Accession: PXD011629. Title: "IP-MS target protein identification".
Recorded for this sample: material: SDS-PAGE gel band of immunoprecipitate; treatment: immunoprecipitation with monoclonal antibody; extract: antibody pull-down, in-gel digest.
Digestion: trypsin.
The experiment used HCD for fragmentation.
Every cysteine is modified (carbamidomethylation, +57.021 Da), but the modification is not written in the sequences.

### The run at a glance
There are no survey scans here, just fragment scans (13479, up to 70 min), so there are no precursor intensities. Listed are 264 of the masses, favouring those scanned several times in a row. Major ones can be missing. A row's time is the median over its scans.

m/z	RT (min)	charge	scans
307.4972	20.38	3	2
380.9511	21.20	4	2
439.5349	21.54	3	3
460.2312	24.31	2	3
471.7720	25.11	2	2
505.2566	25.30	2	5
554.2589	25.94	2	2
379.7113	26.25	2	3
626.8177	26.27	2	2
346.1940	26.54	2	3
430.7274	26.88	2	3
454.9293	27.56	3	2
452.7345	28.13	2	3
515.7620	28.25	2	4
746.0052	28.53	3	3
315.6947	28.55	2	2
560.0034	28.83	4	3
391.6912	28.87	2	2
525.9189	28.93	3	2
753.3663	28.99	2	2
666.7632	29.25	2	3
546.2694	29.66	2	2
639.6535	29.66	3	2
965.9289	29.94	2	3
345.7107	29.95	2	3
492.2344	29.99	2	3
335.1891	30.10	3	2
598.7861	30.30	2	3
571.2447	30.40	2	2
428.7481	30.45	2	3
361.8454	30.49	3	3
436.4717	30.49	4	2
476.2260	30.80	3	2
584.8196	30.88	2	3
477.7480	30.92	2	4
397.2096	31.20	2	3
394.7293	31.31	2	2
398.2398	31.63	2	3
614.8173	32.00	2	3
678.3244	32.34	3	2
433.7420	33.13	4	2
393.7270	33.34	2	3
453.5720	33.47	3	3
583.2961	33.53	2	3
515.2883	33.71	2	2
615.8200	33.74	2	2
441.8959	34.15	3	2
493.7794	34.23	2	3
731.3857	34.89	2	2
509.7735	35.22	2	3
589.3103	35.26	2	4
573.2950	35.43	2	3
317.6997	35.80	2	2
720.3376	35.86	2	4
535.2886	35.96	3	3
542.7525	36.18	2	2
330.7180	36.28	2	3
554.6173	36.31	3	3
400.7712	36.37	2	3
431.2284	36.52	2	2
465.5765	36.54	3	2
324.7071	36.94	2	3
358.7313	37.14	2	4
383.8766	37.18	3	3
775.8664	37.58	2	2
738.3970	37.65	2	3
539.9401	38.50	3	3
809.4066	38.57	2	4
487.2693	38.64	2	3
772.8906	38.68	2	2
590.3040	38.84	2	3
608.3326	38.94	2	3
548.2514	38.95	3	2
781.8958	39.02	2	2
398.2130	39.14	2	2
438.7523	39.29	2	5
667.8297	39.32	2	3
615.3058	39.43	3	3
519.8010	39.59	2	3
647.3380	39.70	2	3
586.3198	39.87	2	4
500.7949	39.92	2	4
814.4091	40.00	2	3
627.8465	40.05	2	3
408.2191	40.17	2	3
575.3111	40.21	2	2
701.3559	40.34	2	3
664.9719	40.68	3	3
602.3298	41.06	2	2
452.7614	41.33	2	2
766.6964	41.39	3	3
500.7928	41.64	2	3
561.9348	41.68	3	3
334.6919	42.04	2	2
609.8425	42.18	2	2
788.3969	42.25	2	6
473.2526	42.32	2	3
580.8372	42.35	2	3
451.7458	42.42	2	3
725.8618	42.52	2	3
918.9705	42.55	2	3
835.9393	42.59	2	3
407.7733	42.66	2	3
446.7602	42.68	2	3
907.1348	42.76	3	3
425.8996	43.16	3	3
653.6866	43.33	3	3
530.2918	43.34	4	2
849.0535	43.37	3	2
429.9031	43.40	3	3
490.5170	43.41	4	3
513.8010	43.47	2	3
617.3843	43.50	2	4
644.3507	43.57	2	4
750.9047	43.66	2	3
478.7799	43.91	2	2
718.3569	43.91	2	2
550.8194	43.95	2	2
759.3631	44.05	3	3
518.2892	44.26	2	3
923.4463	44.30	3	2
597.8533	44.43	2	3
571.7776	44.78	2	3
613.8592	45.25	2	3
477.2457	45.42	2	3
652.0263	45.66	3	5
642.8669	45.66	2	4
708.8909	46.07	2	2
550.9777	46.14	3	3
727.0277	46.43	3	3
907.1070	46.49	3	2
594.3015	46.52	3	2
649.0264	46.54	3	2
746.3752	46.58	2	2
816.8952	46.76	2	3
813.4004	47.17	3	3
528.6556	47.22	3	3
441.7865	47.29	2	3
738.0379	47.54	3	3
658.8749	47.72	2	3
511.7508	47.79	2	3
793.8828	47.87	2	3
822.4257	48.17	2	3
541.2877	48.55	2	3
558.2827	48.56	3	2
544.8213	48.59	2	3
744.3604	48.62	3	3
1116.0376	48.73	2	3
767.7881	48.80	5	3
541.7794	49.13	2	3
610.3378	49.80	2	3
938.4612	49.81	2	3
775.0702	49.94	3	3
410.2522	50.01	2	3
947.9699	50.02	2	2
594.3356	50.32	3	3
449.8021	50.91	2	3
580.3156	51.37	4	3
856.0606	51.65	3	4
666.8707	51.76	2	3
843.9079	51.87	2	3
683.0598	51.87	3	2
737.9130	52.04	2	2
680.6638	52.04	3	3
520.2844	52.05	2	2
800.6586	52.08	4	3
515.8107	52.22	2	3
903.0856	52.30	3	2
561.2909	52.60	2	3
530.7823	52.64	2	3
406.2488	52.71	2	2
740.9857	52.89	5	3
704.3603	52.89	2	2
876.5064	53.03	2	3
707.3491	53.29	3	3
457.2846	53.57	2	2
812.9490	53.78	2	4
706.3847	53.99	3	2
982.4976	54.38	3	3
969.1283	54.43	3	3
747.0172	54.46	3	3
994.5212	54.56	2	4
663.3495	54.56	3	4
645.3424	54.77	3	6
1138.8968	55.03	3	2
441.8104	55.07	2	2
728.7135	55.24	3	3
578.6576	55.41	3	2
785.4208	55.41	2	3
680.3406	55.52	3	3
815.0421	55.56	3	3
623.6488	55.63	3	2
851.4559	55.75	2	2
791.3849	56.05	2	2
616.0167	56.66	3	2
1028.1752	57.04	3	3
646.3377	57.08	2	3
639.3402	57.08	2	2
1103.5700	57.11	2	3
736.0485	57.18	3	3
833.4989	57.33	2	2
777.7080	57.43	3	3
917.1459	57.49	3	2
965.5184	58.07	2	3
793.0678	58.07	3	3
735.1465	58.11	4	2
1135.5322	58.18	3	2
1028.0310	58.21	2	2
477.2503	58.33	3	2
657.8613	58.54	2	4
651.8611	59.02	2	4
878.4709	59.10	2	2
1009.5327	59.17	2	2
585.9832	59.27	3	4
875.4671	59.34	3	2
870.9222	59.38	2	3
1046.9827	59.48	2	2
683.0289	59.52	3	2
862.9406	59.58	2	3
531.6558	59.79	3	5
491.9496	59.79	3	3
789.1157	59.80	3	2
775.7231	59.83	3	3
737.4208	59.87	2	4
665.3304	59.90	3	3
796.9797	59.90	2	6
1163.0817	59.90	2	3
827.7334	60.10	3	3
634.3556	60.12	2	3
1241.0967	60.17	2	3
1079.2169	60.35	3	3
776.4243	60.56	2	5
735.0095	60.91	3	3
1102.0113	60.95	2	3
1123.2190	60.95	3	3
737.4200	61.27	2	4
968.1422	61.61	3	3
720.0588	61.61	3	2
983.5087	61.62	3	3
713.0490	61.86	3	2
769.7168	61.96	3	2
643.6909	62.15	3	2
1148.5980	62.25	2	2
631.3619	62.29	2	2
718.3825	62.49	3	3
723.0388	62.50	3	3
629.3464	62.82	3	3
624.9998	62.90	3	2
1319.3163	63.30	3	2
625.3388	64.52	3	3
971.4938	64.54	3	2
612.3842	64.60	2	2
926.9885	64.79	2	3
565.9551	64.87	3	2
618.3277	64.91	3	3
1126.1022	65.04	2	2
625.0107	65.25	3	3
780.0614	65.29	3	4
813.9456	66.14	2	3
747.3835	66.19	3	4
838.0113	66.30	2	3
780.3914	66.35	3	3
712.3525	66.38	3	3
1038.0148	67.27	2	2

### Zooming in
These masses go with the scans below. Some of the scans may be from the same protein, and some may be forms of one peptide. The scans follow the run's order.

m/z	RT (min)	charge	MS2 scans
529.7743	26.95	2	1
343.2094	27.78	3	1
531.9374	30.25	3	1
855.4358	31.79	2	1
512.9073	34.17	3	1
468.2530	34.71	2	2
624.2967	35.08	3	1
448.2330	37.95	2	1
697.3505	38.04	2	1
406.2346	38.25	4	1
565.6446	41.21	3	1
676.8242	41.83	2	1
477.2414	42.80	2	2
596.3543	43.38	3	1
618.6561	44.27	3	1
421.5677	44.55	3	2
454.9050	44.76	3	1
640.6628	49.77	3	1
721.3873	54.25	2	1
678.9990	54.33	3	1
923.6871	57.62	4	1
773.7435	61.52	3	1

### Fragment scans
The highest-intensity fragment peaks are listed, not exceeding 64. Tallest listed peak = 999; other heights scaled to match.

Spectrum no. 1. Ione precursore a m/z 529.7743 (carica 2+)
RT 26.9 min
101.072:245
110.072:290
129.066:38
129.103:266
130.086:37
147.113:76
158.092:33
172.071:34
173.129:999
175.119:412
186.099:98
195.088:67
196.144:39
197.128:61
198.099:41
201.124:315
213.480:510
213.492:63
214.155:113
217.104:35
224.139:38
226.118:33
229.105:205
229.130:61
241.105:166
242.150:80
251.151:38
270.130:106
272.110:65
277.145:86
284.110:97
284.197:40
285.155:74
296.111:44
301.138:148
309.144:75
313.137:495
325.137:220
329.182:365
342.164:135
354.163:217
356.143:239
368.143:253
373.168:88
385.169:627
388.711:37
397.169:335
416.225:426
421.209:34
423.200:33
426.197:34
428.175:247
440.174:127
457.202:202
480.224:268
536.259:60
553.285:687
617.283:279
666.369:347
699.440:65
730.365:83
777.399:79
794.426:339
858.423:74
Ions assigned:
* 175.119 = y1 +R
* 423.200 = y3 +TM[Oxidation]
* 480.224 = y4 +G
* 617.283 = y5 +H
* 309.144 = y5²⁺
* 730.365 = y6 +I
* 858.423 = y7 +Q
* 201.124 = b2 +SI
* 329.182 = b3 +Q
* 158.092 = y1-NH3
* 416.225 = y4-CH4SO
* 553.285 = y5-CH4SO
* 277.145 = y5-CH4SO²⁺
* 666.369 = y6-CH4SO
* 794.426 = y7-CH4SO
* 173.129 = a2
* 101.072 = immonium Q
* 110.072 = immonium H
Sequence: SIQIHGTM[Oxidation]R
Confidence in the match: 0.99
Protein: Extended synaptotagmin-2 (ESYT2, A0FGR8, Homo sapiens)

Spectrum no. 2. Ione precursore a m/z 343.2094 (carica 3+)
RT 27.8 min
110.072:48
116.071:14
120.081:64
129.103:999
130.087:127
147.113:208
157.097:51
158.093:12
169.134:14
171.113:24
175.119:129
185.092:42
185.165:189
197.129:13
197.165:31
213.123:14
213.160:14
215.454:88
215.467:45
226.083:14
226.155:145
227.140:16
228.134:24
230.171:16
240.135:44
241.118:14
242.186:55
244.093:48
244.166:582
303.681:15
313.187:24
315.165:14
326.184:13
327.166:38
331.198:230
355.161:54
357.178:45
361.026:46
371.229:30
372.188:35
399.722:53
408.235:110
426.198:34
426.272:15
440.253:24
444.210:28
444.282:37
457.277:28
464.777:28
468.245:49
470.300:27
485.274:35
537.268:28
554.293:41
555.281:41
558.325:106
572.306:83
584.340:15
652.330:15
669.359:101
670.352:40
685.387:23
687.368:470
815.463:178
Ions assigned:
* 147.113 = y1 +K
* 244.166 = y2 +P
* 331.198 = y3 +S
* 444.282 = y4 +L
* 558.325 = y5 +N
* 687.368 = y6 +E
* 815.463 = y7 +K
* 408.235 = y7²⁺
* 464.777 = y8²⁺ +I
* 213.160 = b2 +VI
* 470.300 = b4 +KE
* 584.340 = b5 +N
* 129.103 = y1-H2O
* 130.087 = y1-NH3
* 226.155 = y2-H2O
* 227.140 = y2-NH3
* 313.187 = y3-H2O
* 157.097 = y3-H2O²⁺
* 426.272 = y4-H2O
* 669.359 = y6-H2O
* 399.722 = y7-NH3²⁺
* 185.165 = a2
* 185.092 = int SP
* 226.083 = int EN-H2O
* 228.134 = int NL
* 242.186 = int IK
* 244.093 = int EN
* 315.165 = int NLS
* 357.178 = int ENL
* 371.229 = int IKE
* 372.188 = int KEN
* 444.210 = int ENLS
* 485.274 = int IKEN
Sequence: VIKENLSPK
Confidence in the match: 0.99
Protein: Extended synaptotagmin-2 (ESYT2, A0FGR8, Homo sapiens)

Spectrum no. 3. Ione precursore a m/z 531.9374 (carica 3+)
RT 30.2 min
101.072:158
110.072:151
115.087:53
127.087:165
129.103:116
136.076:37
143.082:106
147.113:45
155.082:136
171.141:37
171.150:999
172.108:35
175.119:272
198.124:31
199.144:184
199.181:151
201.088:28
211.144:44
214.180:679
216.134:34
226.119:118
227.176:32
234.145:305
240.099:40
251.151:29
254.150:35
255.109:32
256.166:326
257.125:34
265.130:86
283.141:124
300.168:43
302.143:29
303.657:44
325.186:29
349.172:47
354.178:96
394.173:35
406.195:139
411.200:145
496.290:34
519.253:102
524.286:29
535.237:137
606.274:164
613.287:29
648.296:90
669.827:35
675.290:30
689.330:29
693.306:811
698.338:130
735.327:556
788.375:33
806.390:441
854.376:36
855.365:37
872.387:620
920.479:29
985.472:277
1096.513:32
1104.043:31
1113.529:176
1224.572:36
Ions assigned:
* 175.119 = y1 +R
* 519.253 = y4 +TNE
* 648.296 = y5 +E
* 735.327 = y6 +S
* 872.387 = y7 +H
* 985.472 = y8 +L
* 1113.529 = y9 +Q
* 669.827 = y11²⁺ +PQ
* 698.338 = y12²⁺ +G
* 199.144 = b2 +VV
* 256.166 = b3 +G
* 854.376 = y7-H2O
* 855.365 = y7-NH3
* 1096.513 = y9-NH3
* 1224.572 = y10-NH3
* 689.330 = y12-H2O²⁺
* 171.150 = a2
* 127.087 = int GP-CO
* 155.082 = int GP
* 198.124 = int PQ-CO
* 226.119 = int PQ
* 251.151 = int LH
* 254.150 = int VGP
* 257.125 = int QQ
* 283.141 = int GPQ
* 354.178 = int PQQ
* 411.200 = int GPQQ
* 101.072 = immonium Q
* 110.072 = immonium H
Sequence: VVGPQQLHSETNER
Confidence in the match: 0.99
Protein: Mitochondrial import inner membrane translocase subunit Tim29 (TIMM29, Q9BSF4, Homo sapiens)

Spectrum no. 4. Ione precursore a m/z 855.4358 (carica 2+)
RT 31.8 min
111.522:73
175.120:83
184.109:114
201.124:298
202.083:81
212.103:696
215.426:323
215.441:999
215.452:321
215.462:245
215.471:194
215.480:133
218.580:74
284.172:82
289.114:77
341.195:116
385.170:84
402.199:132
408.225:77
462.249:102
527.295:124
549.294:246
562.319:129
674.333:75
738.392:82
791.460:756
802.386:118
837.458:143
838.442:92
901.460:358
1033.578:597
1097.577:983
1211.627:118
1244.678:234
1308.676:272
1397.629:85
Ions assigned:
* 284.172 = y2 +HK
* 341.195 = y3 +G
* 527.295 = y5 +SV
* 674.333 = y6 +M[Oxidation]
* 802.386 = y7 +Q
* 901.460 = y8 +V
* 1097.577 = y10 +PV
* 549.294 = y10²⁺
* 1211.627 = y11 +N
* 1308.676 = y12 +P
* 201.124 = b2 +IS
* 402.199 = b4 +SN
* 738.392 = y7-CH4SO
* 837.458 = y8-CH4SO
* 1033.578 = y10-CH4SO
* 1244.678 = y12-CH4SO
* 385.170 = b4-NH3
* 289.114 = int SSN
* 408.225 = int PNPV
Sequence: ISSNPNPVVQM[Oxidation]SVGHK
Confidence in the match: 0.99
Protein: Extended synaptotagmin-2 (ESYT2, A0FGR8, Homo sapiens)

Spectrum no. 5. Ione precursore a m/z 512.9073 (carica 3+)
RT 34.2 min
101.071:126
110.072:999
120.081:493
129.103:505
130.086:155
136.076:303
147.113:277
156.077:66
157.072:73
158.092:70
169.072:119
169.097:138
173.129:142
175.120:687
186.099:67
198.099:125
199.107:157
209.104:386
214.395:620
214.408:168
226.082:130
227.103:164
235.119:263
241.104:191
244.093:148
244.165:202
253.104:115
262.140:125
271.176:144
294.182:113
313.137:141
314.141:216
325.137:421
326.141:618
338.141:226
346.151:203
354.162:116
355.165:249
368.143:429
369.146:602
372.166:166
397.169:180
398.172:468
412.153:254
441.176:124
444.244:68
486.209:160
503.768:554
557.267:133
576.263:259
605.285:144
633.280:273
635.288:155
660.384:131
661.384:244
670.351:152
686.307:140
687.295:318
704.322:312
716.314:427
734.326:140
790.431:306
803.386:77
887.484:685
Ions assigned:
* 147.113 = y1 +K
* 262.140 = y2 +N[Deamidated]
* 576.263 = y5 +NEA
* 704.322 = y6 +Q
* 803.386 = y7 +V
* 209.104 = b2 +AH
* 372.166 = b3 +Y
* 486.209 = b5 +GG
* 633.280 = b6 +F
* 734.326 = b7 +T
* 129.103 = y1-H2O
* 130.086 = y1-NH3
* 686.307 = y6-H2O
* 687.295 = y6-NH3
* 716.314 = b7-H2O
* 605.285 = a6
* 101.071 = immonium Q
* 110.072 = immonium H
* 120.081 = immonium F
* 136.076 = immonium Y
Sequence: AHYGGFTVQNEAN[Deamidated]K
Confidence in the match: 0.90
Also possible: AHYGGFTVQN[Deamidated]EANK (0.05)
Protein: Fibrinogen beta chain (FGB, P02675, Homo sapiens)

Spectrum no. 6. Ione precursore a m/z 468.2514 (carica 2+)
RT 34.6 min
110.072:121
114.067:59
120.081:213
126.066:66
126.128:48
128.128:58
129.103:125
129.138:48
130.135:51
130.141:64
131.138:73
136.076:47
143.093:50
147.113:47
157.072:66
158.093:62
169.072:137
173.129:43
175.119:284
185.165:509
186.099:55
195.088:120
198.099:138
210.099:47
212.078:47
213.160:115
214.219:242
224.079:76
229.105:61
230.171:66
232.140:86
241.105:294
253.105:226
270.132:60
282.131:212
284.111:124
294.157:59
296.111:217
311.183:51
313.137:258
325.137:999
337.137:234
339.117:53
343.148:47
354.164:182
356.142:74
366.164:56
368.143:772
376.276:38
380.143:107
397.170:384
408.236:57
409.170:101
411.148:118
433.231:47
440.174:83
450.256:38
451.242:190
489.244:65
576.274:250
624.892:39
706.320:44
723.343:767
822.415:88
Ions assigned:
* 175.119 = y1 +R
* 232.140 = y2 +G
* 489.244 = y4 +QE
* 576.274 = y5 +S
* 723.343 = y6 +F
* 822.415 = y7 +V
* 213.160 = b2 +LV
* 158.093 = y1-NH3
* 706.320 = y6-NH3
* 185.165 = a2
* 120.081 = immonium F
Sequence: LVFSQEGR
Confidence in the match: 0.99
Protein: E3 ubiquitin-protein ligase TRIM4 (TRIM4, Q9C037, Homo sapiens)

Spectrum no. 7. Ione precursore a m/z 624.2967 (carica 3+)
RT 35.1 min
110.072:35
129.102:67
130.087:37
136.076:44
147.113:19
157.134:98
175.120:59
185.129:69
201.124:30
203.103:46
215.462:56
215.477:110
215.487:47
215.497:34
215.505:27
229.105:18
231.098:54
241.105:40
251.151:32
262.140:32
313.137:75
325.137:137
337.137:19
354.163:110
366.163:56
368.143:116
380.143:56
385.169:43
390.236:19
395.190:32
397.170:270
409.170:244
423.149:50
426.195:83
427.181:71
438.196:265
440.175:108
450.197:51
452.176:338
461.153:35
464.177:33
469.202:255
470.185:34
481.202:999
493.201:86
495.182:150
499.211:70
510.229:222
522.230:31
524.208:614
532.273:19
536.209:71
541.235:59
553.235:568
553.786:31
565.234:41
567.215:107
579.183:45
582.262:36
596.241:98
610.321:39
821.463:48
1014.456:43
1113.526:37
Ions assigned:
* 147.113 = y1 +K
* 262.140 = y2 +D
* 390.236 = y3 +K
* 610.321 = y5 +GY
* 1014.456 = y8 +EM[Oxidation]Q
* 1113.526 = y9 +V
* 185.129 = b2 +IA
* 129.102 = y1-H2O
* 130.087 = y1-NH3
* 157.134 = a2
* 136.076 = immonium Y
Sequence: IATEDDLVEM[Oxidation]QGYKDK
Confidence in the match: 0.90
Protein: Mitofusin-1 (MFN1, Q8IWA4, Homo sapiens)

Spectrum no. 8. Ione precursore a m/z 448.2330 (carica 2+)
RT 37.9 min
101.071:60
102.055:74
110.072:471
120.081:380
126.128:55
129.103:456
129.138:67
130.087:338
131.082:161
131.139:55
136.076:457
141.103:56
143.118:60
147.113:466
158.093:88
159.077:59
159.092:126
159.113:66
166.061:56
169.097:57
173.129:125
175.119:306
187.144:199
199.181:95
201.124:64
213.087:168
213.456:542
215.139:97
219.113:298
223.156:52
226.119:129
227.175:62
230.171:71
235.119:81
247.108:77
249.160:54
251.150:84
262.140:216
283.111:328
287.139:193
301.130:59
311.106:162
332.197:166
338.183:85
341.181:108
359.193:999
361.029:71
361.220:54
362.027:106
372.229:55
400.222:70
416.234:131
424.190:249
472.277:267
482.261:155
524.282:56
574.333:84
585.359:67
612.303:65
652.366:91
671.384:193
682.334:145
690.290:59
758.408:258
Ions assigned:
* 147.113 = y1 +K
* 262.140 = y2 +D
* 359.193 = y3 +P
* 472.277 = y4 +L
* 585.359 = y5 +L
* 311.106 = b2 +M[Oxidation]Y
* 424.190 = b3 +L
* 129.103 = y1-H2O
* 130.087 = y1-NH3
* 341.181 = y3-H2O
* 247.108 = b2-CH4SO
* 283.111 = a2
* 416.234 = precursor-CH4SO²⁺
* 136.076 = immonium Y
Sequence: M[Oxidation]YLLPDK
Confidence in the match: 0.99
Protein: Extended synaptotagmin-2 (ESYT2, A0FGR8, Homo sapiens)

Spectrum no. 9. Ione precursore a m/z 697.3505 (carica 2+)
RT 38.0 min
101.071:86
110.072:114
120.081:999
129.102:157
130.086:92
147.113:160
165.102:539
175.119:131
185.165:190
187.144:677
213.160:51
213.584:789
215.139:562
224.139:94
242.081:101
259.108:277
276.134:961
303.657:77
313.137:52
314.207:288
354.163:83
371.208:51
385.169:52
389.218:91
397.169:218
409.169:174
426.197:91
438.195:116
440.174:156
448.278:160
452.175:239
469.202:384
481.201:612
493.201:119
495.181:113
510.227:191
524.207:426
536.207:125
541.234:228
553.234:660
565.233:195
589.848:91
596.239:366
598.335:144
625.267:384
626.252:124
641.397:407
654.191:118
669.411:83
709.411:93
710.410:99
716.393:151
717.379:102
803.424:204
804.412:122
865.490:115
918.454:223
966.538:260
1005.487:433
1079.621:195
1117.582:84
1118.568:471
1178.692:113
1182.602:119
Ions assigned:
* 147.113 = y1 +K
* 448.278 = y4 +STI
* 716.393 = y7 +GPN
* 803.424 = y8 +S
* 918.454 = y9 +N[Deamidated]
* 1005.487 = y10 +S
* 1118.568 = y11 +L
* 276.134 = b2 +FQ
* 389.218 = b3 +L
* 129.102 = y1-H2O
* 130.086 = y1-NH3
* 259.108 = b2-NH3
* 371.208 = b3-H2O
* 101.071 = immonium Q
* 120.081 = immonium F
Sequence: FQLSN[Deamidated]SGPNSTIK
Confidence in the match: 0.70
Also possible: FQLSNSGPN[Deamidated]STIK (0.25)
Protein: Extended synaptotagmin-2 (ESYT2, A0FGR8, Homo sapiens)

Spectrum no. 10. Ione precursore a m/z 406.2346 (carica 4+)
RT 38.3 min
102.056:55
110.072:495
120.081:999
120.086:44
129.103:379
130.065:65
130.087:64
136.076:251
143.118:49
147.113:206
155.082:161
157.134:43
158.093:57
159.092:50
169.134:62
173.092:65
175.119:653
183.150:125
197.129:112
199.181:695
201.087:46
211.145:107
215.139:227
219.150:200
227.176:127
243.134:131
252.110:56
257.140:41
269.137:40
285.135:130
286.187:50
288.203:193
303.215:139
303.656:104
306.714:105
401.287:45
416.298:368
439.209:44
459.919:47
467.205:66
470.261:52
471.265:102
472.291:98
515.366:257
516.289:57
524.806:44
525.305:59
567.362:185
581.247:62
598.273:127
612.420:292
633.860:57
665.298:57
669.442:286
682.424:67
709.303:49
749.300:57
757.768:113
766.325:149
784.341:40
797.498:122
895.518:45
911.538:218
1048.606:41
Ions assigned:
* 175.119 = y1 +R
* 303.215 = y2 +K
* 416.298 = y3 +I
* 515.366 = y4 +V
* 612.420 = y5 +P
* 306.714 = y5²⁺
* 669.442 = y6 +G
* 797.498 = y7 +Q
* 911.538 = y8 +N
* 1048.606 = y9 +H
* 524.806 = y9²⁺
* 633.860 = y11²⁺ +AF
* 227.176 = b2 +LL
* 158.093 = y1-NH3
* 286.187 = y2-NH3
* 516.289 = y9-NH3²⁺
* 199.181 = a2
* 155.082 = int GP
* 169.134 = int PV-CO
* 173.092 = int EA-CO
* 197.129 = int PV
* 201.087 = int EA
* 215.139 = int LE-CO
* 243.134 = int LE
* 252.110 = int HN
* 257.140 = int FH-CO
* 285.135 = int FH
* 102.056 = immonium E
* 110.072 = immonium H
* 120.081 = immonium F
Sequence: LLEAFHNQGPVIKR
Confidence in the match: 0.99
Protein: Small ribosomal subunit protein uS7m (MRPS7, Q9Y2R9, Homo sapiens)

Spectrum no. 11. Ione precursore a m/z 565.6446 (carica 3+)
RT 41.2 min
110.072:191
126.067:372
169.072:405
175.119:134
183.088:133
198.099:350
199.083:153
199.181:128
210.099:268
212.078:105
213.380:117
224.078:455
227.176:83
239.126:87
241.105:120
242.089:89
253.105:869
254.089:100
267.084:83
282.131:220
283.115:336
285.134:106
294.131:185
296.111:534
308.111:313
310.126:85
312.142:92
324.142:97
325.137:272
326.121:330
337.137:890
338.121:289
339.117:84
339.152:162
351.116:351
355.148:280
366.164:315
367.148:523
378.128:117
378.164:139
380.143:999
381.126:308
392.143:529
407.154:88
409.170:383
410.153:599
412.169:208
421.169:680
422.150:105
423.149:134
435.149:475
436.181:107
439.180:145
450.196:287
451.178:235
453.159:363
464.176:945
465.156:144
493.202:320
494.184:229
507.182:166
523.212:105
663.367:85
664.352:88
Ions assigned: none
Sequence: no confident match

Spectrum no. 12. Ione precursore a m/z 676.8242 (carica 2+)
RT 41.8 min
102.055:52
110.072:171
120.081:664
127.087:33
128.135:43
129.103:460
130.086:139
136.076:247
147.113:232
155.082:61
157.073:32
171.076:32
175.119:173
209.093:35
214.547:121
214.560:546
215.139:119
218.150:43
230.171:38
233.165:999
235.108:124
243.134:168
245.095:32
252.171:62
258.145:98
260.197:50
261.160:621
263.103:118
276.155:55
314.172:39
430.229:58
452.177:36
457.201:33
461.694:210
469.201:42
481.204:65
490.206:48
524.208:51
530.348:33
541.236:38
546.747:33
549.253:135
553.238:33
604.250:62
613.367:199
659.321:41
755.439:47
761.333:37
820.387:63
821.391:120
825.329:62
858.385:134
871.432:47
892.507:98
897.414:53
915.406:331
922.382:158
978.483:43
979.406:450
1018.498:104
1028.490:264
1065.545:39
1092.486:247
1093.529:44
Ions assigned:
* 147.113 = y1 +K
* 276.155 = y2 +E
* 549.253 = y5 +GSE
* 825.329 = y7 +M[Oxidation]E
* 922.382 = y8 +P
* 461.694 = y8²⁺
* 979.406 = y9 +G
* 490.206 = y9²⁺
* 1092.486 = y10 +L
* 546.747 = y10²⁺
* 261.160 = b2 +FL
* 129.103 = y1-H2O
* 130.086 = y1-NH3
* 258.145 = y2-H2O
* 761.333 = y7-CH4SO
* 858.385 = y8-CH4SO
* 915.406 = y9-CH4SO
* 481.204 = y9-H2O²⁺
* 1028.490 = y10-CH4SO
* 233.165 = a2
* 127.087 = int GP-CO
* 155.082 = int GP
* 245.095 = int PM[Oxidation]
* 102.055 = immonium E
* 120.081 = immonium F
Sequence: FLLGPM[Oxidation]EGSEEK
Confidence in the match: 0.99
Protein: Pseudouridylate synthase TRUB2, mitochondrial (TRUB2, O95900, Homo sapiens)

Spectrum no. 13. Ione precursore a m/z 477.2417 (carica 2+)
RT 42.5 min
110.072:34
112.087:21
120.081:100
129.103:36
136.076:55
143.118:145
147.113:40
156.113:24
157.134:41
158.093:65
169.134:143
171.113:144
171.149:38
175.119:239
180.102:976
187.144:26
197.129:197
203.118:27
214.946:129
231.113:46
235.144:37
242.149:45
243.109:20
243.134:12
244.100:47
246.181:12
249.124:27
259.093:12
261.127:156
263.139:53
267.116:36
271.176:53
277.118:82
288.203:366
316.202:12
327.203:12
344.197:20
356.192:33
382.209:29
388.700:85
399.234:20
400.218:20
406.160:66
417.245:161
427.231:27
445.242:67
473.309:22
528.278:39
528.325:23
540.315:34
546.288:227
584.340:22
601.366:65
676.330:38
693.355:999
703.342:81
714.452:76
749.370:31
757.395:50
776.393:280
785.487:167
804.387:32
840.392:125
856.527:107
Ions assigned:
* 175.119 = y1 +R
* 288.203 = y2 +L
* 417.245 = y3 +E
* 546.288 = y4 +E
* 693.355 = y5 +F
* 840.392 = y6 +M[Oxidation]
* 261.127 = b2 +LM[Oxidation]
* 158.093 = y1-NH3
* 271.176 = y2-NH3
* 399.234 = y3-H2O
* 400.218 = y3-NH3
* 528.278 = y4-H2O
* 676.330 = y5-NH3
* 776.393 = y6-CH4SO
* 197.129 = b2-CH4SO
* 344.197 = b3-CH4SO
* 445.242 = precursor-CH4SO²⁺
* 243.134 = int EL
* 249.124 = int FE-CO
* 259.093 = int EE
* 277.118 = int FE
* 406.160 = int FEE
* 112.087 = immonium R-NH3
* 120.081 = immonium F
Sequence: LM[Oxidation]FEELR
Confidence in the match: 0.99
Protein: RNA-splicing ligase RtcB homolog (RTCB, Q9Y3I0, Homo sapiens)

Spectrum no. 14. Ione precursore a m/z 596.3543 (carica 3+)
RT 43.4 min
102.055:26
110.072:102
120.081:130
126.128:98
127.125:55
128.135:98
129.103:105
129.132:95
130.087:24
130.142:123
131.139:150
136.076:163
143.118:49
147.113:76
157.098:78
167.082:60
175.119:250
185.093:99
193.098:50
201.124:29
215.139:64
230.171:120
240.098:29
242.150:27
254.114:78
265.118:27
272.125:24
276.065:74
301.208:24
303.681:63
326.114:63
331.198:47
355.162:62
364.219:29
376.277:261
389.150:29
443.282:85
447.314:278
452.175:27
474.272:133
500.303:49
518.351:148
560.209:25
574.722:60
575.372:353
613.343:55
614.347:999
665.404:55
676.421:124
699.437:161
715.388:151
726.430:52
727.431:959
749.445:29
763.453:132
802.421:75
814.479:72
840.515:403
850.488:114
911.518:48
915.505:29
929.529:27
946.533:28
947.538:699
Ions assigned: none
Sequence: no confident match

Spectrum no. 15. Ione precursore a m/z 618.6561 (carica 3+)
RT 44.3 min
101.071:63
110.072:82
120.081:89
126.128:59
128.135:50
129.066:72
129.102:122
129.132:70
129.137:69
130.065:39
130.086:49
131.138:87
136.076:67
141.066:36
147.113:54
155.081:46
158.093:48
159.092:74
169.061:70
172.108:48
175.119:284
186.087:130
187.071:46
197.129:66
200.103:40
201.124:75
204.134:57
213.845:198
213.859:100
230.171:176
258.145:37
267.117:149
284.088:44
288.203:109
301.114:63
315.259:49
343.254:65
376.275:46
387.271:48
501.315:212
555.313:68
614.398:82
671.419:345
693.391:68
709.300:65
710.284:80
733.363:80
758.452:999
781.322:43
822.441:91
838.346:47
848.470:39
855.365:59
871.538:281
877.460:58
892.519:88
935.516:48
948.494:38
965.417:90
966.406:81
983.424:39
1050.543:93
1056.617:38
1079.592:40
Ions assigned:
* 175.119 = y1 +R
* 288.203 = y2 +L
* 387.271 = y3 +V
* 501.315 = y4 +N
* 614.398 = y5 +L
* 671.419 = y6 +G
* 758.452 = y7 +S
* 158.093 = y1-NH3
* 258.145 = int SGL
Sequence: DCERDLLPPSGLNVLR
Confidence in the match: 0.90
Protein: Sushi, nidogen and EGF-like domain-containing protein 1 isoform X1 (sned1, A0ACD6B5H9, Danio rerio)
Likely interfering peptide: GQDIEYIEIR, 2+, precursor 618.32. Ions: b2 186.087, b3 301.114, y5 693.391, y6 822.441, y7 935.516, y8 1050.543

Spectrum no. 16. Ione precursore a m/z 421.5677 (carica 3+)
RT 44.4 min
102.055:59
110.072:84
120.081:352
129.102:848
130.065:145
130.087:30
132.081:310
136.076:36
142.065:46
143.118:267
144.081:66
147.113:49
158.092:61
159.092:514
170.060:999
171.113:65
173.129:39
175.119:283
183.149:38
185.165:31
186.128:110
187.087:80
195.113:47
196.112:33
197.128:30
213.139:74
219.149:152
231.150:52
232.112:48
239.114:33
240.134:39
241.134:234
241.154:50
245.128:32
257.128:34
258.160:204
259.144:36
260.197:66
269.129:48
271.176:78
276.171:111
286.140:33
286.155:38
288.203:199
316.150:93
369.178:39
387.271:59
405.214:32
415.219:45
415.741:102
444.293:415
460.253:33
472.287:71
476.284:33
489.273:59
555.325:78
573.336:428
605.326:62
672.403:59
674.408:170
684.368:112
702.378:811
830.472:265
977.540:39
Ions assigned:
* 175.119 = y1 +R
* 288.203 = y2 +L
* 387.271 = y3 +V
* 444.293 = y4 +G
* 573.336 = y5 +E
* 702.378 = y6 +E
* 830.472 = y7 +K
* 415.741 = y7²⁺
* 977.540 = y8 +F
* 489.273 = y8²⁺
* 286.155 = b2 +WV
* 158.092 = y1-NH3
* 271.176 = y2-NH3
* 555.325 = y5-H2O
* 684.368 = y6-H2O
* 258.160 = a2
* 276.171 = int FK
* 286.140 = int EGV
* 405.214 = int FKE
* 102.055 = immonium E
* 120.081 = immonium F
* 159.092 = immonium W
Sequence: WVFKEEGVLR
Confidence in the match: 0.99
Protein: Dolichyl-diphosphooligosaccharide--protein glycosyltransferase 48 kDa subunit (DDOST, P39656, Homo sapiens)

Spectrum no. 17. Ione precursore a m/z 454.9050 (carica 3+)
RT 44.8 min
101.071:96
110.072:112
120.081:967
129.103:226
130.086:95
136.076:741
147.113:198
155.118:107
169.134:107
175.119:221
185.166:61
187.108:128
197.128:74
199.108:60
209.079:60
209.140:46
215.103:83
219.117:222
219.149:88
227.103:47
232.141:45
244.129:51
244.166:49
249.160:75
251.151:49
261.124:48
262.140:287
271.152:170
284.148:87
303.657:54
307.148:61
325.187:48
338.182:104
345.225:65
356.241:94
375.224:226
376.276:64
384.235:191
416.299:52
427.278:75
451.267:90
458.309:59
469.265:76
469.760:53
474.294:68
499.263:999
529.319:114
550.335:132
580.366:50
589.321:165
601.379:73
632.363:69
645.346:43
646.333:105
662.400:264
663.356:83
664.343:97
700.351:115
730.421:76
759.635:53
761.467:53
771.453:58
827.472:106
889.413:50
Ions assigned:
* 147.113 = y1 +K
* 262.140 = y2 +D
* 375.224 = y3 +L
* 474.294 = y4 +V
* 589.321 = y5 +D
* 271.152 = b2 +RN
* 384.235 = b3 +L
* 499.263 = b4 +D
* 646.333 = b5 +F
* 889.413 = b7 +QD
* 129.103 = y1-H2O
* 130.086 = y1-NH3
* 244.129 = y2-H2O
* 700.351 = y6-NH3
* 356.241 = a3
* 187.108 = int DV-CO
* 215.103 = int DV
* 101.071 = immonium Q
* 120.081 = immonium F
Sequence: RNLDFQDVLDK
Confidence in the match: 0.99
Protein: RNA-splicing ligase RtcB homolog (RTCB, Q9Y3I0, Homo sapiens)
Likely interfering peptide: ISHLVLPVQPENALKR, 4+, precursor 454.27. Ions: y1 175.119, b3 338.182, y3 416.299, b4 451.267, b5 550.335, y5 601.379, y6 730.421, y7 827.472

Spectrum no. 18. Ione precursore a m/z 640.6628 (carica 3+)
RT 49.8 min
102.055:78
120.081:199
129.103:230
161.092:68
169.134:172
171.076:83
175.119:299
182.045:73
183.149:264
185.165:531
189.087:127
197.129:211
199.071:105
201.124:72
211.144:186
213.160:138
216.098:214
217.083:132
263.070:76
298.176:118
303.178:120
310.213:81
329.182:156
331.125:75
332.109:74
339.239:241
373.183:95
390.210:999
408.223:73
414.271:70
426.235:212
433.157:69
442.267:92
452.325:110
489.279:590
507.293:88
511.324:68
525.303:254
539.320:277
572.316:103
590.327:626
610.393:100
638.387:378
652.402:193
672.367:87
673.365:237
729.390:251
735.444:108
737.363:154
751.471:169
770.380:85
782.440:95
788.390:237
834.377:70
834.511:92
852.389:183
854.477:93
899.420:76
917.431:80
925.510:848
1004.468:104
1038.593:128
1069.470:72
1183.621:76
Ions assigned:
* 175.119 = y1 +R
* 303.178 = y2 +Q
* 390.210 = y3 +S
* 489.279 = y4 +V
* 590.327 = y5 +T
* 737.363 = y6 +M[Oxidation]
* 852.389 = y7 +D
* 197.129 = b2 +VP
* 310.213 = b3 +L
* 525.303 = b5 +SQ
* 638.387 = b6 +L
* 751.471 = b7 +L
* 1183.621 = b11
* 373.183 = y3-NH3
* 572.316 = y5-H2O
* 673.365 = y6-CH4SO
* 788.390 = y7-CH4SO
* 834.377 = y7-H2O
* 917.431 = y8-CH4SO
* 1004.468 = y9-CH4SO
* 507.293 = b5-H2O
* 834.511 = b8-H2O
* 169.134 = a2
* 610.393 = a6
* 161.092 = int TS-CO
* 171.076 = int TS-H2O
* 183.149 = int PL-CO
* 189.087 = int TS
* 199.071 = int SE-H2O
* 201.124 = int LS
* 211.144 = int PL
* 216.098 = int SQ
* 217.083 = int SE
* 263.070 = int DM[Oxidation]
* 298.176 = int PLS
* 329.182 = int LSQ
* 332.109 = int SED
* 426.235 = int PLSQ
* 433.157 = int TSED
* 442.267 = int LSQL
* 539.320 = int PLSQL
* 652.402 = int PLSQLL
* 102.055 = immonium E
Sequence: VPLSQLLTSEDM[Oxidation]TVSQR
Confidence in the match: 0.99
Protein: Extended synaptotagmin-2 (ESYT2, A0FGR8, Homo sapiens)
Likely interfering peptide: VLDSGAPIKIPVGPETLGR, 3+, precursor 640.37. Ions: b2 213.160, y6 672.367, y7 729.390, y9 925.510, y10 1038.593

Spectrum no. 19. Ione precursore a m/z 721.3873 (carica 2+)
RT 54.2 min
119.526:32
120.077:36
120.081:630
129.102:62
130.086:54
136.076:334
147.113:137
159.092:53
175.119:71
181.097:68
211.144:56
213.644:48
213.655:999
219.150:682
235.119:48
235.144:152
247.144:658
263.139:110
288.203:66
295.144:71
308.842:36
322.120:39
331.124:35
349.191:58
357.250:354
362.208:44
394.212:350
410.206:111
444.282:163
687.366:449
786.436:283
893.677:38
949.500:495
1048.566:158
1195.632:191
Ions assigned:
* 147.113 = y1 +K
* 357.250 = y3 +PL
* 444.282 = y4 +S
* 687.366 = y7 +GGE
* 786.436 = y8 +V
* 949.500 = y9 +Y
* 1048.566 = y10 +V
* 1195.632 = y11 +F
* 247.144 = b2 +VF
* 394.212 = b3 +F
* 129.102 = y1-H2O
* 130.086 = y1-NH3
* 219.150 = a2
* 211.144 = int PL
* 235.144 = int VY-CO
* 263.139 = int VY
* 295.144 = int FF
* 331.124 = int GGES
* 362.208 = int VYV
* 410.206 = int FVY
* 120.081 = immonium F
* 136.076 = immonium Y
Sequence: VFFVYVGGESPLK
Confidence in the match: 0.99
Protein: Protein disulfide-isomerase TMX3 (TMX3, Q96JJ7, Homo sapiens)

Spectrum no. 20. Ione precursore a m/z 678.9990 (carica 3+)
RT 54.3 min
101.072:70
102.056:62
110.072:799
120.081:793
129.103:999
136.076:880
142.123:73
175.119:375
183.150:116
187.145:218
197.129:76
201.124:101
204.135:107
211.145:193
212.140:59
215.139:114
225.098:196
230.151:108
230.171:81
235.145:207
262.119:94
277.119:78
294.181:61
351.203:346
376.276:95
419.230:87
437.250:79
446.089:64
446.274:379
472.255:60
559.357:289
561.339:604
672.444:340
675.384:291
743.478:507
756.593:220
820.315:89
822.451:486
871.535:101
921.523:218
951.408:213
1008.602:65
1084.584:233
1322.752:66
Ions assigned:
* 204.135 = y2 +GK
* 351.203 = y3 +F
* 561.339 = y5 +PI
* 675.384 = y6 +N
* 822.451 = y7 +F
* 921.523 = y8 +V
* 1084.584 = y9 +Y
* 951.408 = b9
* 129.103 = y1-H2O
* 446.274 = y4-H2O
* 820.315 = b8-H2O
* 472.255 = int FNPI
* 102.056 = immonium E
* 120.081 = immonium F
* 136.076 = immonium Y
Sequence: DKESGM[Oxidation]SSLYVFNPIFGK
Confidence in the match: 0.90
Protein: ER membrane protein complex subunit 1 (EMC1, Q8N766, Homo sapiens)

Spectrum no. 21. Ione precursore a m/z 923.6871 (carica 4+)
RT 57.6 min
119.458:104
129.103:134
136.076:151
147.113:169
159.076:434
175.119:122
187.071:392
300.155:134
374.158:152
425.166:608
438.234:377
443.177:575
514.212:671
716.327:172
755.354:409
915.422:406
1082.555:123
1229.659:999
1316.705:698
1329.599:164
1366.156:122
Ions assigned: none
Sequence: not identified

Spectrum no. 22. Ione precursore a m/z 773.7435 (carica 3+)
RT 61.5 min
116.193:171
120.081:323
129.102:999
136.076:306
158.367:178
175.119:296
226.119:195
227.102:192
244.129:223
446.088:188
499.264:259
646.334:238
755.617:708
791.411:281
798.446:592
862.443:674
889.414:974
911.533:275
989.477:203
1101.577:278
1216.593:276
Relative to scan 17, the neutral mass is about 956.52 Da heavier. Shared peaks include scan 17's b4, b5 and b7.
Ions assigned:
* 175.119 = y1 +R
* 791.411 = y7
* 862.443 = y8 +A
* 499.264 = b4
* 646.334 = b5 +F
* 889.414 = b7 +QD
* 1101.577 = b9 +VL
* 1216.593 = b10 +D
* 798.446 = y8-CH4SO
* 911.533 = y9-CH4SO
* 244.129 = int DK
* 120.081 = immonium F
Sequence: RNLDFQDVLDKLADM[Oxidation]GIAIR
Confidence in the match: 0.90
Protein: RNA-splicing ligase RtcB homolog (RTCB, Q9Y3I0, Homo sapiens)

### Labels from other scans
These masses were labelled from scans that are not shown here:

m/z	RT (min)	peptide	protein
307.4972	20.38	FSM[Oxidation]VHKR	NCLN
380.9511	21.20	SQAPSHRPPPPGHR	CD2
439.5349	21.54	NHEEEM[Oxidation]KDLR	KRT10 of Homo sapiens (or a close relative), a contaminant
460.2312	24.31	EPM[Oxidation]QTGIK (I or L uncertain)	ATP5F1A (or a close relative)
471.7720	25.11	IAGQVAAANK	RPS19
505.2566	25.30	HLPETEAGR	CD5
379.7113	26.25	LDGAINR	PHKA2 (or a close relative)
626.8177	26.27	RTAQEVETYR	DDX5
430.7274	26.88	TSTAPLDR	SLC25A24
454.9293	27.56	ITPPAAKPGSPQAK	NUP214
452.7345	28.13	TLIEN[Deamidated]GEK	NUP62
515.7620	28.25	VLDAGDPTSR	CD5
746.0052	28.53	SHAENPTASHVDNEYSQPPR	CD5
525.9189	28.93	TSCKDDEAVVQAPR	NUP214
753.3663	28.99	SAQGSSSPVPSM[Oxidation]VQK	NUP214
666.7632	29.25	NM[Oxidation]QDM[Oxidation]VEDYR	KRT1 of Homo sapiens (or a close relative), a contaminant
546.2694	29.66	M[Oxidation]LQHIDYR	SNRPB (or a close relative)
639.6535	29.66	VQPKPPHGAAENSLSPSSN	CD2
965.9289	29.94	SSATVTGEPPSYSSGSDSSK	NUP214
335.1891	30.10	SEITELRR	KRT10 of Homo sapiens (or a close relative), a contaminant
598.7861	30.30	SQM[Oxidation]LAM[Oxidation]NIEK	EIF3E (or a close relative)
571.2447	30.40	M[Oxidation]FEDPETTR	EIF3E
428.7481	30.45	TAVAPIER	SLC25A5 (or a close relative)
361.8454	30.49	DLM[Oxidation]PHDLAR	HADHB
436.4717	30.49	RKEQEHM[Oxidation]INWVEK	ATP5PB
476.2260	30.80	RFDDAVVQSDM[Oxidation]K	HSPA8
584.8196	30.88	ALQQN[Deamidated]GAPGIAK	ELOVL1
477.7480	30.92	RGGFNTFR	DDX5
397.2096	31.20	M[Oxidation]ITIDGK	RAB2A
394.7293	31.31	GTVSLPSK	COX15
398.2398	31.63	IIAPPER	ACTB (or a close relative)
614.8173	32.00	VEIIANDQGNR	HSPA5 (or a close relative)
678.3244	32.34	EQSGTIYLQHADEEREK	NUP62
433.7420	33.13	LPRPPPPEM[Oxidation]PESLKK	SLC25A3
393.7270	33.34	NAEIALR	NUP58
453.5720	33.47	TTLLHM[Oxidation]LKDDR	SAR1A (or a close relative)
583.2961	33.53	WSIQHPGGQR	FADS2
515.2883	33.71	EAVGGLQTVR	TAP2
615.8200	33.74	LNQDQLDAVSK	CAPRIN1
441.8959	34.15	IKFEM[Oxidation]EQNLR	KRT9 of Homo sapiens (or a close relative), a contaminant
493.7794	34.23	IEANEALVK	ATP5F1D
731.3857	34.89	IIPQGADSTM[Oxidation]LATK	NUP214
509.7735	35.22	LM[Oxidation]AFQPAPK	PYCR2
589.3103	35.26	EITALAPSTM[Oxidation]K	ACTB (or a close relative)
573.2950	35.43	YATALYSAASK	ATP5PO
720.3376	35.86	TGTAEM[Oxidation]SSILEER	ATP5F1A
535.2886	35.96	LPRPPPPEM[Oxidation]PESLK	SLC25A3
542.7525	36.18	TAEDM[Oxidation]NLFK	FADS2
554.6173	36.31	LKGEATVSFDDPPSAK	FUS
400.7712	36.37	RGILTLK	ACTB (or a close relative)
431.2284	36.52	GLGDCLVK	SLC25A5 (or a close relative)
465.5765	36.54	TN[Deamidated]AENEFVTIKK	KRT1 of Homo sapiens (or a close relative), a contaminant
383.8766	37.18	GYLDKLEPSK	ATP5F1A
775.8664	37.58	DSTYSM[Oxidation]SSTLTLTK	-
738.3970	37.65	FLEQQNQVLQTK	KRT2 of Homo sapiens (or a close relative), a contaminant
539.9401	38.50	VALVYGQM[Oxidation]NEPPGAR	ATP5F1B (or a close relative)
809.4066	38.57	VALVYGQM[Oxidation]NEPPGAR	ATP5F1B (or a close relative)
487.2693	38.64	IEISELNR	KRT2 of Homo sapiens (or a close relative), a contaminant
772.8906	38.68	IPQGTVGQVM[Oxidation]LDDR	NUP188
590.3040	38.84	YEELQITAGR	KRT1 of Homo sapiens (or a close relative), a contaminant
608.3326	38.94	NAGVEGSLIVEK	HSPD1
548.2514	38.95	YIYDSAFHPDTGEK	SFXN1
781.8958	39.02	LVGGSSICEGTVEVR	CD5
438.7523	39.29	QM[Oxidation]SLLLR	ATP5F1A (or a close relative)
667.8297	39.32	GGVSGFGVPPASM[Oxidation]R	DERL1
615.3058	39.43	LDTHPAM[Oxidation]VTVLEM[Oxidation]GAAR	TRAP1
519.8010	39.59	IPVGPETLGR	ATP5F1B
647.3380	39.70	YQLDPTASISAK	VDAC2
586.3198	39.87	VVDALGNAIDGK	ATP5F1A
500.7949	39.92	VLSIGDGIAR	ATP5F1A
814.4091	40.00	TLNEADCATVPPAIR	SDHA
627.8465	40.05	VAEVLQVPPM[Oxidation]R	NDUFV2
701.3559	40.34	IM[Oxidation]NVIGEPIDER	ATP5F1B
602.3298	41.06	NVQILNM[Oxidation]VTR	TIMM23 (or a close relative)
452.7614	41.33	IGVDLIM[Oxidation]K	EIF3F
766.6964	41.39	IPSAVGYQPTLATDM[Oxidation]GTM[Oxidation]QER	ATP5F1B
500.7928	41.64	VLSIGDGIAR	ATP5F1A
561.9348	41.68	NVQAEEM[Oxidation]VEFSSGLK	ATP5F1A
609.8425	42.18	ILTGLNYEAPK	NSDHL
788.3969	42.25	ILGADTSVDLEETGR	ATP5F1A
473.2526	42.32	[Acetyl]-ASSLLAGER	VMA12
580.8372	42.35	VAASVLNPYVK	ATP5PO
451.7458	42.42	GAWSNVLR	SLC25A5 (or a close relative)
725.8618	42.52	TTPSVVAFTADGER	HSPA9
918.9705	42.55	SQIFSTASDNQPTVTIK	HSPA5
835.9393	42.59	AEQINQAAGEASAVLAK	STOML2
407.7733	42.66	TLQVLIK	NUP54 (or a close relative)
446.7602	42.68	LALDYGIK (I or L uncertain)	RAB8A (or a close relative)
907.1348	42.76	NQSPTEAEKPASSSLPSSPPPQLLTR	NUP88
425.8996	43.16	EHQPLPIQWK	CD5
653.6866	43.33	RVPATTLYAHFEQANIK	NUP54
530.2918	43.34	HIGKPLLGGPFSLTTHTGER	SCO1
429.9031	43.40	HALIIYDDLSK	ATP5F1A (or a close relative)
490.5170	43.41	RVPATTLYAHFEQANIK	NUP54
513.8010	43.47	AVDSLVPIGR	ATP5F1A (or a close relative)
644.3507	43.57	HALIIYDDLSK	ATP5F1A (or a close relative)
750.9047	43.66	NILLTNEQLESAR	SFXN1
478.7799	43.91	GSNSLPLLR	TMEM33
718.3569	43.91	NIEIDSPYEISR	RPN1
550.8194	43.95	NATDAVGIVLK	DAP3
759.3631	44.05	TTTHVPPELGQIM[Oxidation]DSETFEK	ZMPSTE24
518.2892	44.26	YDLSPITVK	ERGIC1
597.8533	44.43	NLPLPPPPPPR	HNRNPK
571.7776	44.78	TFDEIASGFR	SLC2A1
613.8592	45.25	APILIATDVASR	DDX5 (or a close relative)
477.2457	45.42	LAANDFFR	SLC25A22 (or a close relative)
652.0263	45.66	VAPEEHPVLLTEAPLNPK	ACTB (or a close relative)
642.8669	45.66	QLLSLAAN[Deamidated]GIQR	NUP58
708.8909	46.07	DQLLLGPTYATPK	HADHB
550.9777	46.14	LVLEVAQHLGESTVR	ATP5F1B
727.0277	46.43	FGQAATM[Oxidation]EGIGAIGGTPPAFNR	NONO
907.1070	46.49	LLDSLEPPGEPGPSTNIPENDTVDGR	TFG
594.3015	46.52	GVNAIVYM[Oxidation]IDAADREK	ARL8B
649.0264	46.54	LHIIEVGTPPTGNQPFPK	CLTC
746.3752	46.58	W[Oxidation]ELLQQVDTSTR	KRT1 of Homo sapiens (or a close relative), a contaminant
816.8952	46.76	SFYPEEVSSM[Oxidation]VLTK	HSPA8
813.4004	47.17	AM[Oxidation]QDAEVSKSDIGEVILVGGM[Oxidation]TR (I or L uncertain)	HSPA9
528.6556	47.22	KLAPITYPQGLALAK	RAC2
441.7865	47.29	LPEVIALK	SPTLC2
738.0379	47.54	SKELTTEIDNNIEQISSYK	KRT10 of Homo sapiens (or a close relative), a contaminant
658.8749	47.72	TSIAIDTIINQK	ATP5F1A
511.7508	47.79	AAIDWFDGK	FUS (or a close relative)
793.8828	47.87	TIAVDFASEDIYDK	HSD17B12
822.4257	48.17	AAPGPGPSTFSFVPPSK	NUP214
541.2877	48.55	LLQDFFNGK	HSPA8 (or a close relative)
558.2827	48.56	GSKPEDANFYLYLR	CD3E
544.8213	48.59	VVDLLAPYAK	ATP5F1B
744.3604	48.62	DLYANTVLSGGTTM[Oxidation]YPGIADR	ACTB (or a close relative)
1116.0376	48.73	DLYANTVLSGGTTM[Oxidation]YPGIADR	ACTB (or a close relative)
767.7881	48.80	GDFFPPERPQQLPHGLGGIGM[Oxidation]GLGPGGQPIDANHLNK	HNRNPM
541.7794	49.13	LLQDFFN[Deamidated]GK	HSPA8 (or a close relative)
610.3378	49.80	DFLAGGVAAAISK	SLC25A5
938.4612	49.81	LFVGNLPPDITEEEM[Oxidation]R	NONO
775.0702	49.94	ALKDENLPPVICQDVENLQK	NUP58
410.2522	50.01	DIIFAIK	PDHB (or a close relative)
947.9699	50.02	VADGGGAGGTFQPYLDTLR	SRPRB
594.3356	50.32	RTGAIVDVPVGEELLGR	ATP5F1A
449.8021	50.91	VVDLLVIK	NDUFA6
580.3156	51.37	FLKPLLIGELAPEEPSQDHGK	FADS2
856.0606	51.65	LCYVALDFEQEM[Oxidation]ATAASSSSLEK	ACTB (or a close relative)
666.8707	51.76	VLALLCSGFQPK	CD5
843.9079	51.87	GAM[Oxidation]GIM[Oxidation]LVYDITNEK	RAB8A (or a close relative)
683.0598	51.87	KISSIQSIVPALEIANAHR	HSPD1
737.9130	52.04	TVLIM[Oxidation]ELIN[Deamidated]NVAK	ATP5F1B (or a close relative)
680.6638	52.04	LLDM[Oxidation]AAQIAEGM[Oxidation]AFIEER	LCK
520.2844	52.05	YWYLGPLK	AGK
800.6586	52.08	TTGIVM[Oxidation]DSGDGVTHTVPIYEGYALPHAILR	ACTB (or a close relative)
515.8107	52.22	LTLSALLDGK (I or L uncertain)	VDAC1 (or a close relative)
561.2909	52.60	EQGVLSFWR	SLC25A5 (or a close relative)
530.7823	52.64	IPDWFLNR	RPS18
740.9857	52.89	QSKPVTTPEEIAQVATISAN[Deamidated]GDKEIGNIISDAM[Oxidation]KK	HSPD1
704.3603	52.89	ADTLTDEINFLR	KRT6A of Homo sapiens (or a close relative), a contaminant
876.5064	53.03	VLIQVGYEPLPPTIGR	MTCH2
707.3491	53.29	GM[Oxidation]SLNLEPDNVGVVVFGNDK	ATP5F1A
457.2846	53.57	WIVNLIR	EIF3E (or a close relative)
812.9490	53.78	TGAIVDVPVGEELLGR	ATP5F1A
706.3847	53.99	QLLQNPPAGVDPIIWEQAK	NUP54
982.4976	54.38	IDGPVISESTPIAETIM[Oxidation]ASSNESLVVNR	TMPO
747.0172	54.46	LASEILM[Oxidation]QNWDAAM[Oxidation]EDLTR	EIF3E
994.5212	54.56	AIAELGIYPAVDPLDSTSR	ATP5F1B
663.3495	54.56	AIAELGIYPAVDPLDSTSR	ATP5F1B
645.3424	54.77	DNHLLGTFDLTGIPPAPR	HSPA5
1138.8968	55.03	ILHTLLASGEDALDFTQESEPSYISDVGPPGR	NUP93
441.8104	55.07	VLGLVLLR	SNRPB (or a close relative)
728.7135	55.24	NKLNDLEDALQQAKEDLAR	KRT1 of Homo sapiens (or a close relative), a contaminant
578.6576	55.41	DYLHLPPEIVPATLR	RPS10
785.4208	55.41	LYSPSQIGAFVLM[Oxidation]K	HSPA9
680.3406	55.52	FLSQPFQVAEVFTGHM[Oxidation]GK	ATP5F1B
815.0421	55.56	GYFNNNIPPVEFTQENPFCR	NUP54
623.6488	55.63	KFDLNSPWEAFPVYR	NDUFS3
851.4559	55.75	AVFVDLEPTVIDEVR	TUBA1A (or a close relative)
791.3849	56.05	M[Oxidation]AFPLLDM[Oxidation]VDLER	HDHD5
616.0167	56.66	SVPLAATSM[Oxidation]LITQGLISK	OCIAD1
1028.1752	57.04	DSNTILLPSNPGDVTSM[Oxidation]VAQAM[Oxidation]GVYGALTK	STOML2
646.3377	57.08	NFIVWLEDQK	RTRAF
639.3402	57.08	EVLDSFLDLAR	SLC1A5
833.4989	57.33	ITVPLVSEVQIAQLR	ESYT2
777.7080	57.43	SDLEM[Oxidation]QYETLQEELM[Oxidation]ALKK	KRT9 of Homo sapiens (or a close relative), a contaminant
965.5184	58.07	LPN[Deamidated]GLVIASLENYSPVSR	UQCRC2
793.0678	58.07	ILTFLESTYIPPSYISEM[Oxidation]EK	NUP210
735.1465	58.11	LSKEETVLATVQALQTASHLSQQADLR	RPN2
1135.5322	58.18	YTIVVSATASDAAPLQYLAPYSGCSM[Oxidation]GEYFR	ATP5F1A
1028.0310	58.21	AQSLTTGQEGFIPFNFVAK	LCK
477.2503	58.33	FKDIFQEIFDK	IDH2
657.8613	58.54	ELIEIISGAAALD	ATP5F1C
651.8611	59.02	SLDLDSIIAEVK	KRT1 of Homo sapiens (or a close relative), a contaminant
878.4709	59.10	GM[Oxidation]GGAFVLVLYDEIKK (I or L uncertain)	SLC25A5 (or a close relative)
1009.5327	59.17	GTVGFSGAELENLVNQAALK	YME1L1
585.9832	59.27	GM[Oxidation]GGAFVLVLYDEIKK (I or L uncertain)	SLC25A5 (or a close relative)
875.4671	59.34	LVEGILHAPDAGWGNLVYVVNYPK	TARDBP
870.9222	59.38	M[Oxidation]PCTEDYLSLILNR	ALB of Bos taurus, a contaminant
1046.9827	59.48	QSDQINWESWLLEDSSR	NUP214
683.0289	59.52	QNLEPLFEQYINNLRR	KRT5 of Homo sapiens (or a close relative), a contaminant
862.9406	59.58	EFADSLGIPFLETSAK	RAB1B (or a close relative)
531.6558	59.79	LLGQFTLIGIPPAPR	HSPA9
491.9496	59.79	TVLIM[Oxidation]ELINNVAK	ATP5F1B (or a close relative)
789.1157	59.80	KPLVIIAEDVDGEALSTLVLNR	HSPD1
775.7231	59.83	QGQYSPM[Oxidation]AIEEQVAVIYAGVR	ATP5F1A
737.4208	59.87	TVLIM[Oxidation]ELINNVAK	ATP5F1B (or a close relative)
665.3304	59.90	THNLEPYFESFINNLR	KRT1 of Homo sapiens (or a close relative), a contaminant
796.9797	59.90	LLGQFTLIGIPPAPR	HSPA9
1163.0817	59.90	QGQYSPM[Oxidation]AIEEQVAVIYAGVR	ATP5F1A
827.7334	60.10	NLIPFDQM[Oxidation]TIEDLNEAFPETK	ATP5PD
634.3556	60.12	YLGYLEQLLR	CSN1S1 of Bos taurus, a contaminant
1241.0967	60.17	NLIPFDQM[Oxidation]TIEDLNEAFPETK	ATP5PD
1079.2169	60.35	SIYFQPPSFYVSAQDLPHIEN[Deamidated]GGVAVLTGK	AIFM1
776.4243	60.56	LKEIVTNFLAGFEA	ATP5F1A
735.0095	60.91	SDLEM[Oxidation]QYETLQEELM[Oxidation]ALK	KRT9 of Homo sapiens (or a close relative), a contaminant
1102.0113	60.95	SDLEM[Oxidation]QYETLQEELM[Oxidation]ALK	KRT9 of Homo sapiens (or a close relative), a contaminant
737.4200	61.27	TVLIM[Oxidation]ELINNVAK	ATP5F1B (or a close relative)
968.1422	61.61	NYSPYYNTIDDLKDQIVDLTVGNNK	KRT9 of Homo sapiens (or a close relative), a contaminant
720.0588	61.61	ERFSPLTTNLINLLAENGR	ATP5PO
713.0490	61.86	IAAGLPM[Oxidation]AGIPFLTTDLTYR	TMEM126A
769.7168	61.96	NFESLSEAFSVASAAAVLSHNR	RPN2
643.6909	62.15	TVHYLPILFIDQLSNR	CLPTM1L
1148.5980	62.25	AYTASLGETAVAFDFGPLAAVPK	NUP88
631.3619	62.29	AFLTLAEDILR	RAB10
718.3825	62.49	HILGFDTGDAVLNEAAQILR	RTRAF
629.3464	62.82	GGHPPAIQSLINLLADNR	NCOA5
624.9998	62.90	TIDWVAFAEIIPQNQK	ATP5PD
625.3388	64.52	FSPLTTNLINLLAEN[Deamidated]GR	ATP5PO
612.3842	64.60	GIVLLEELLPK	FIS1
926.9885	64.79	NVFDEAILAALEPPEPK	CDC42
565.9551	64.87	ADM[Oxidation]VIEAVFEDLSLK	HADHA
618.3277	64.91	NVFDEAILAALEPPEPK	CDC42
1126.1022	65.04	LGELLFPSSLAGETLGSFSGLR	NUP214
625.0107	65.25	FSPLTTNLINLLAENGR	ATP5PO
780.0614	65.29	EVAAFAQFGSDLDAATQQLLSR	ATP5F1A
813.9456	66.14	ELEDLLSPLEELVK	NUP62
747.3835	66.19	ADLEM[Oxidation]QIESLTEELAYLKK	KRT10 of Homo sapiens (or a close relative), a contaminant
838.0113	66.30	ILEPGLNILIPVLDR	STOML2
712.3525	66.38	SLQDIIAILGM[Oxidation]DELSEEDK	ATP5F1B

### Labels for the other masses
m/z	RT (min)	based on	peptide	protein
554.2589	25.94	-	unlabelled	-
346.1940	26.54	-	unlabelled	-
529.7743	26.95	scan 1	SIQIHGTM[Oxidation]R	ESYT2
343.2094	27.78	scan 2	VIKENLSPK	ESYT2
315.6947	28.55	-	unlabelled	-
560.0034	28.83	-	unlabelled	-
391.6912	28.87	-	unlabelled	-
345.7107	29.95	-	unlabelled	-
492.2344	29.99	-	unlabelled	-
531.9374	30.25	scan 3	VVGPQQLHSETNER	TIMM29
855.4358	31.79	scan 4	ISSNPNPVVQM[Oxidation]SVGHK	ESYT2
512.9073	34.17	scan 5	AHYGGFTVQNEAN[Deamidated]K (site uncertain)	FGB
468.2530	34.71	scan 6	LVFSQEGR	TRIM4
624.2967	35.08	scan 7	IATEDDLVEM[Oxidation]QGYKDK	MFN1
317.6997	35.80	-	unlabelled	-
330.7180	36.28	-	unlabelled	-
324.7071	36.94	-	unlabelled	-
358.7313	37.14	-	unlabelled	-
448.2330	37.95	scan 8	M[Oxidation]YLLPDK	ESYT2
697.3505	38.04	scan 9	FQLSN[Deamidated]SGPNSTIK (site uncertain)	ESYT2
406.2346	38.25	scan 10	LLEAFHNQGPVIKR	MRPS7
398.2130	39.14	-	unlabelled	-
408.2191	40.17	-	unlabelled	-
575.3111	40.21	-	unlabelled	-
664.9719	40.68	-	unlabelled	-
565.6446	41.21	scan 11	unlabelled	-
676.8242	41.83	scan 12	FLLGPM[Oxidation]EGSEEK	TRUB2
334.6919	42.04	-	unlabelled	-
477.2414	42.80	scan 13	LM[Oxidation]FEELR	RTCB
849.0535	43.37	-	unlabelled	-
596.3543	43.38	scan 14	unlabelled	-
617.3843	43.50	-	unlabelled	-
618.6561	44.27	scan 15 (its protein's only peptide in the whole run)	DCERDLLPPSGLNVLR	sned1 (rests on one peptide)
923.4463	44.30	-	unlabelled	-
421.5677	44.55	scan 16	WVFKEEGVLR	DDOST
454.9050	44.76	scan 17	RNLDFQDVLDK	RTCB
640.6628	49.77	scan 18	VPLSQLLTSEDM[Oxidation]TVSQR	ESYT2
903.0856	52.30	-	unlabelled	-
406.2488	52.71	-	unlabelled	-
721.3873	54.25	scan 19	VFFVYVGGESPLK	TMX3
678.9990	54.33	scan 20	DKESGM[Oxidation]SSLYVFNPIFGK	EMC1
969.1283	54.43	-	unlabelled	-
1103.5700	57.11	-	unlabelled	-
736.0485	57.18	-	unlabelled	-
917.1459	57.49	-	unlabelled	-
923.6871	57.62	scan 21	unlabelled	-
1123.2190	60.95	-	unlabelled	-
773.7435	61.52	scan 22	RNLDFQDVLDKLADM[Oxidation]GIAIR	RTCB
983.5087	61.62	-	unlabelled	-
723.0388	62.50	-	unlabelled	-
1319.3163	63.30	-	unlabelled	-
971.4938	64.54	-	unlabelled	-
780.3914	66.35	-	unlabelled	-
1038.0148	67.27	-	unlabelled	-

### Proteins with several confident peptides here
- Scans 1, 2, 4, 8, 9 and 18: 6 peptides of Extended synaptotagmin-2 (ESYT2, A0FGR8, Homo sapiens). These scans cover residues 293-301, 429-437, 554-569, 618-647 and 827-833 of its 921 residues.
- Scans 13, 17 and 22: 3 peptides of RNA-splicing ligase RtcB homolog (RTCB, Q9Y3I0, Homo sapiens). These scans cover residues 45-51 and 441-460 of its 505 residues.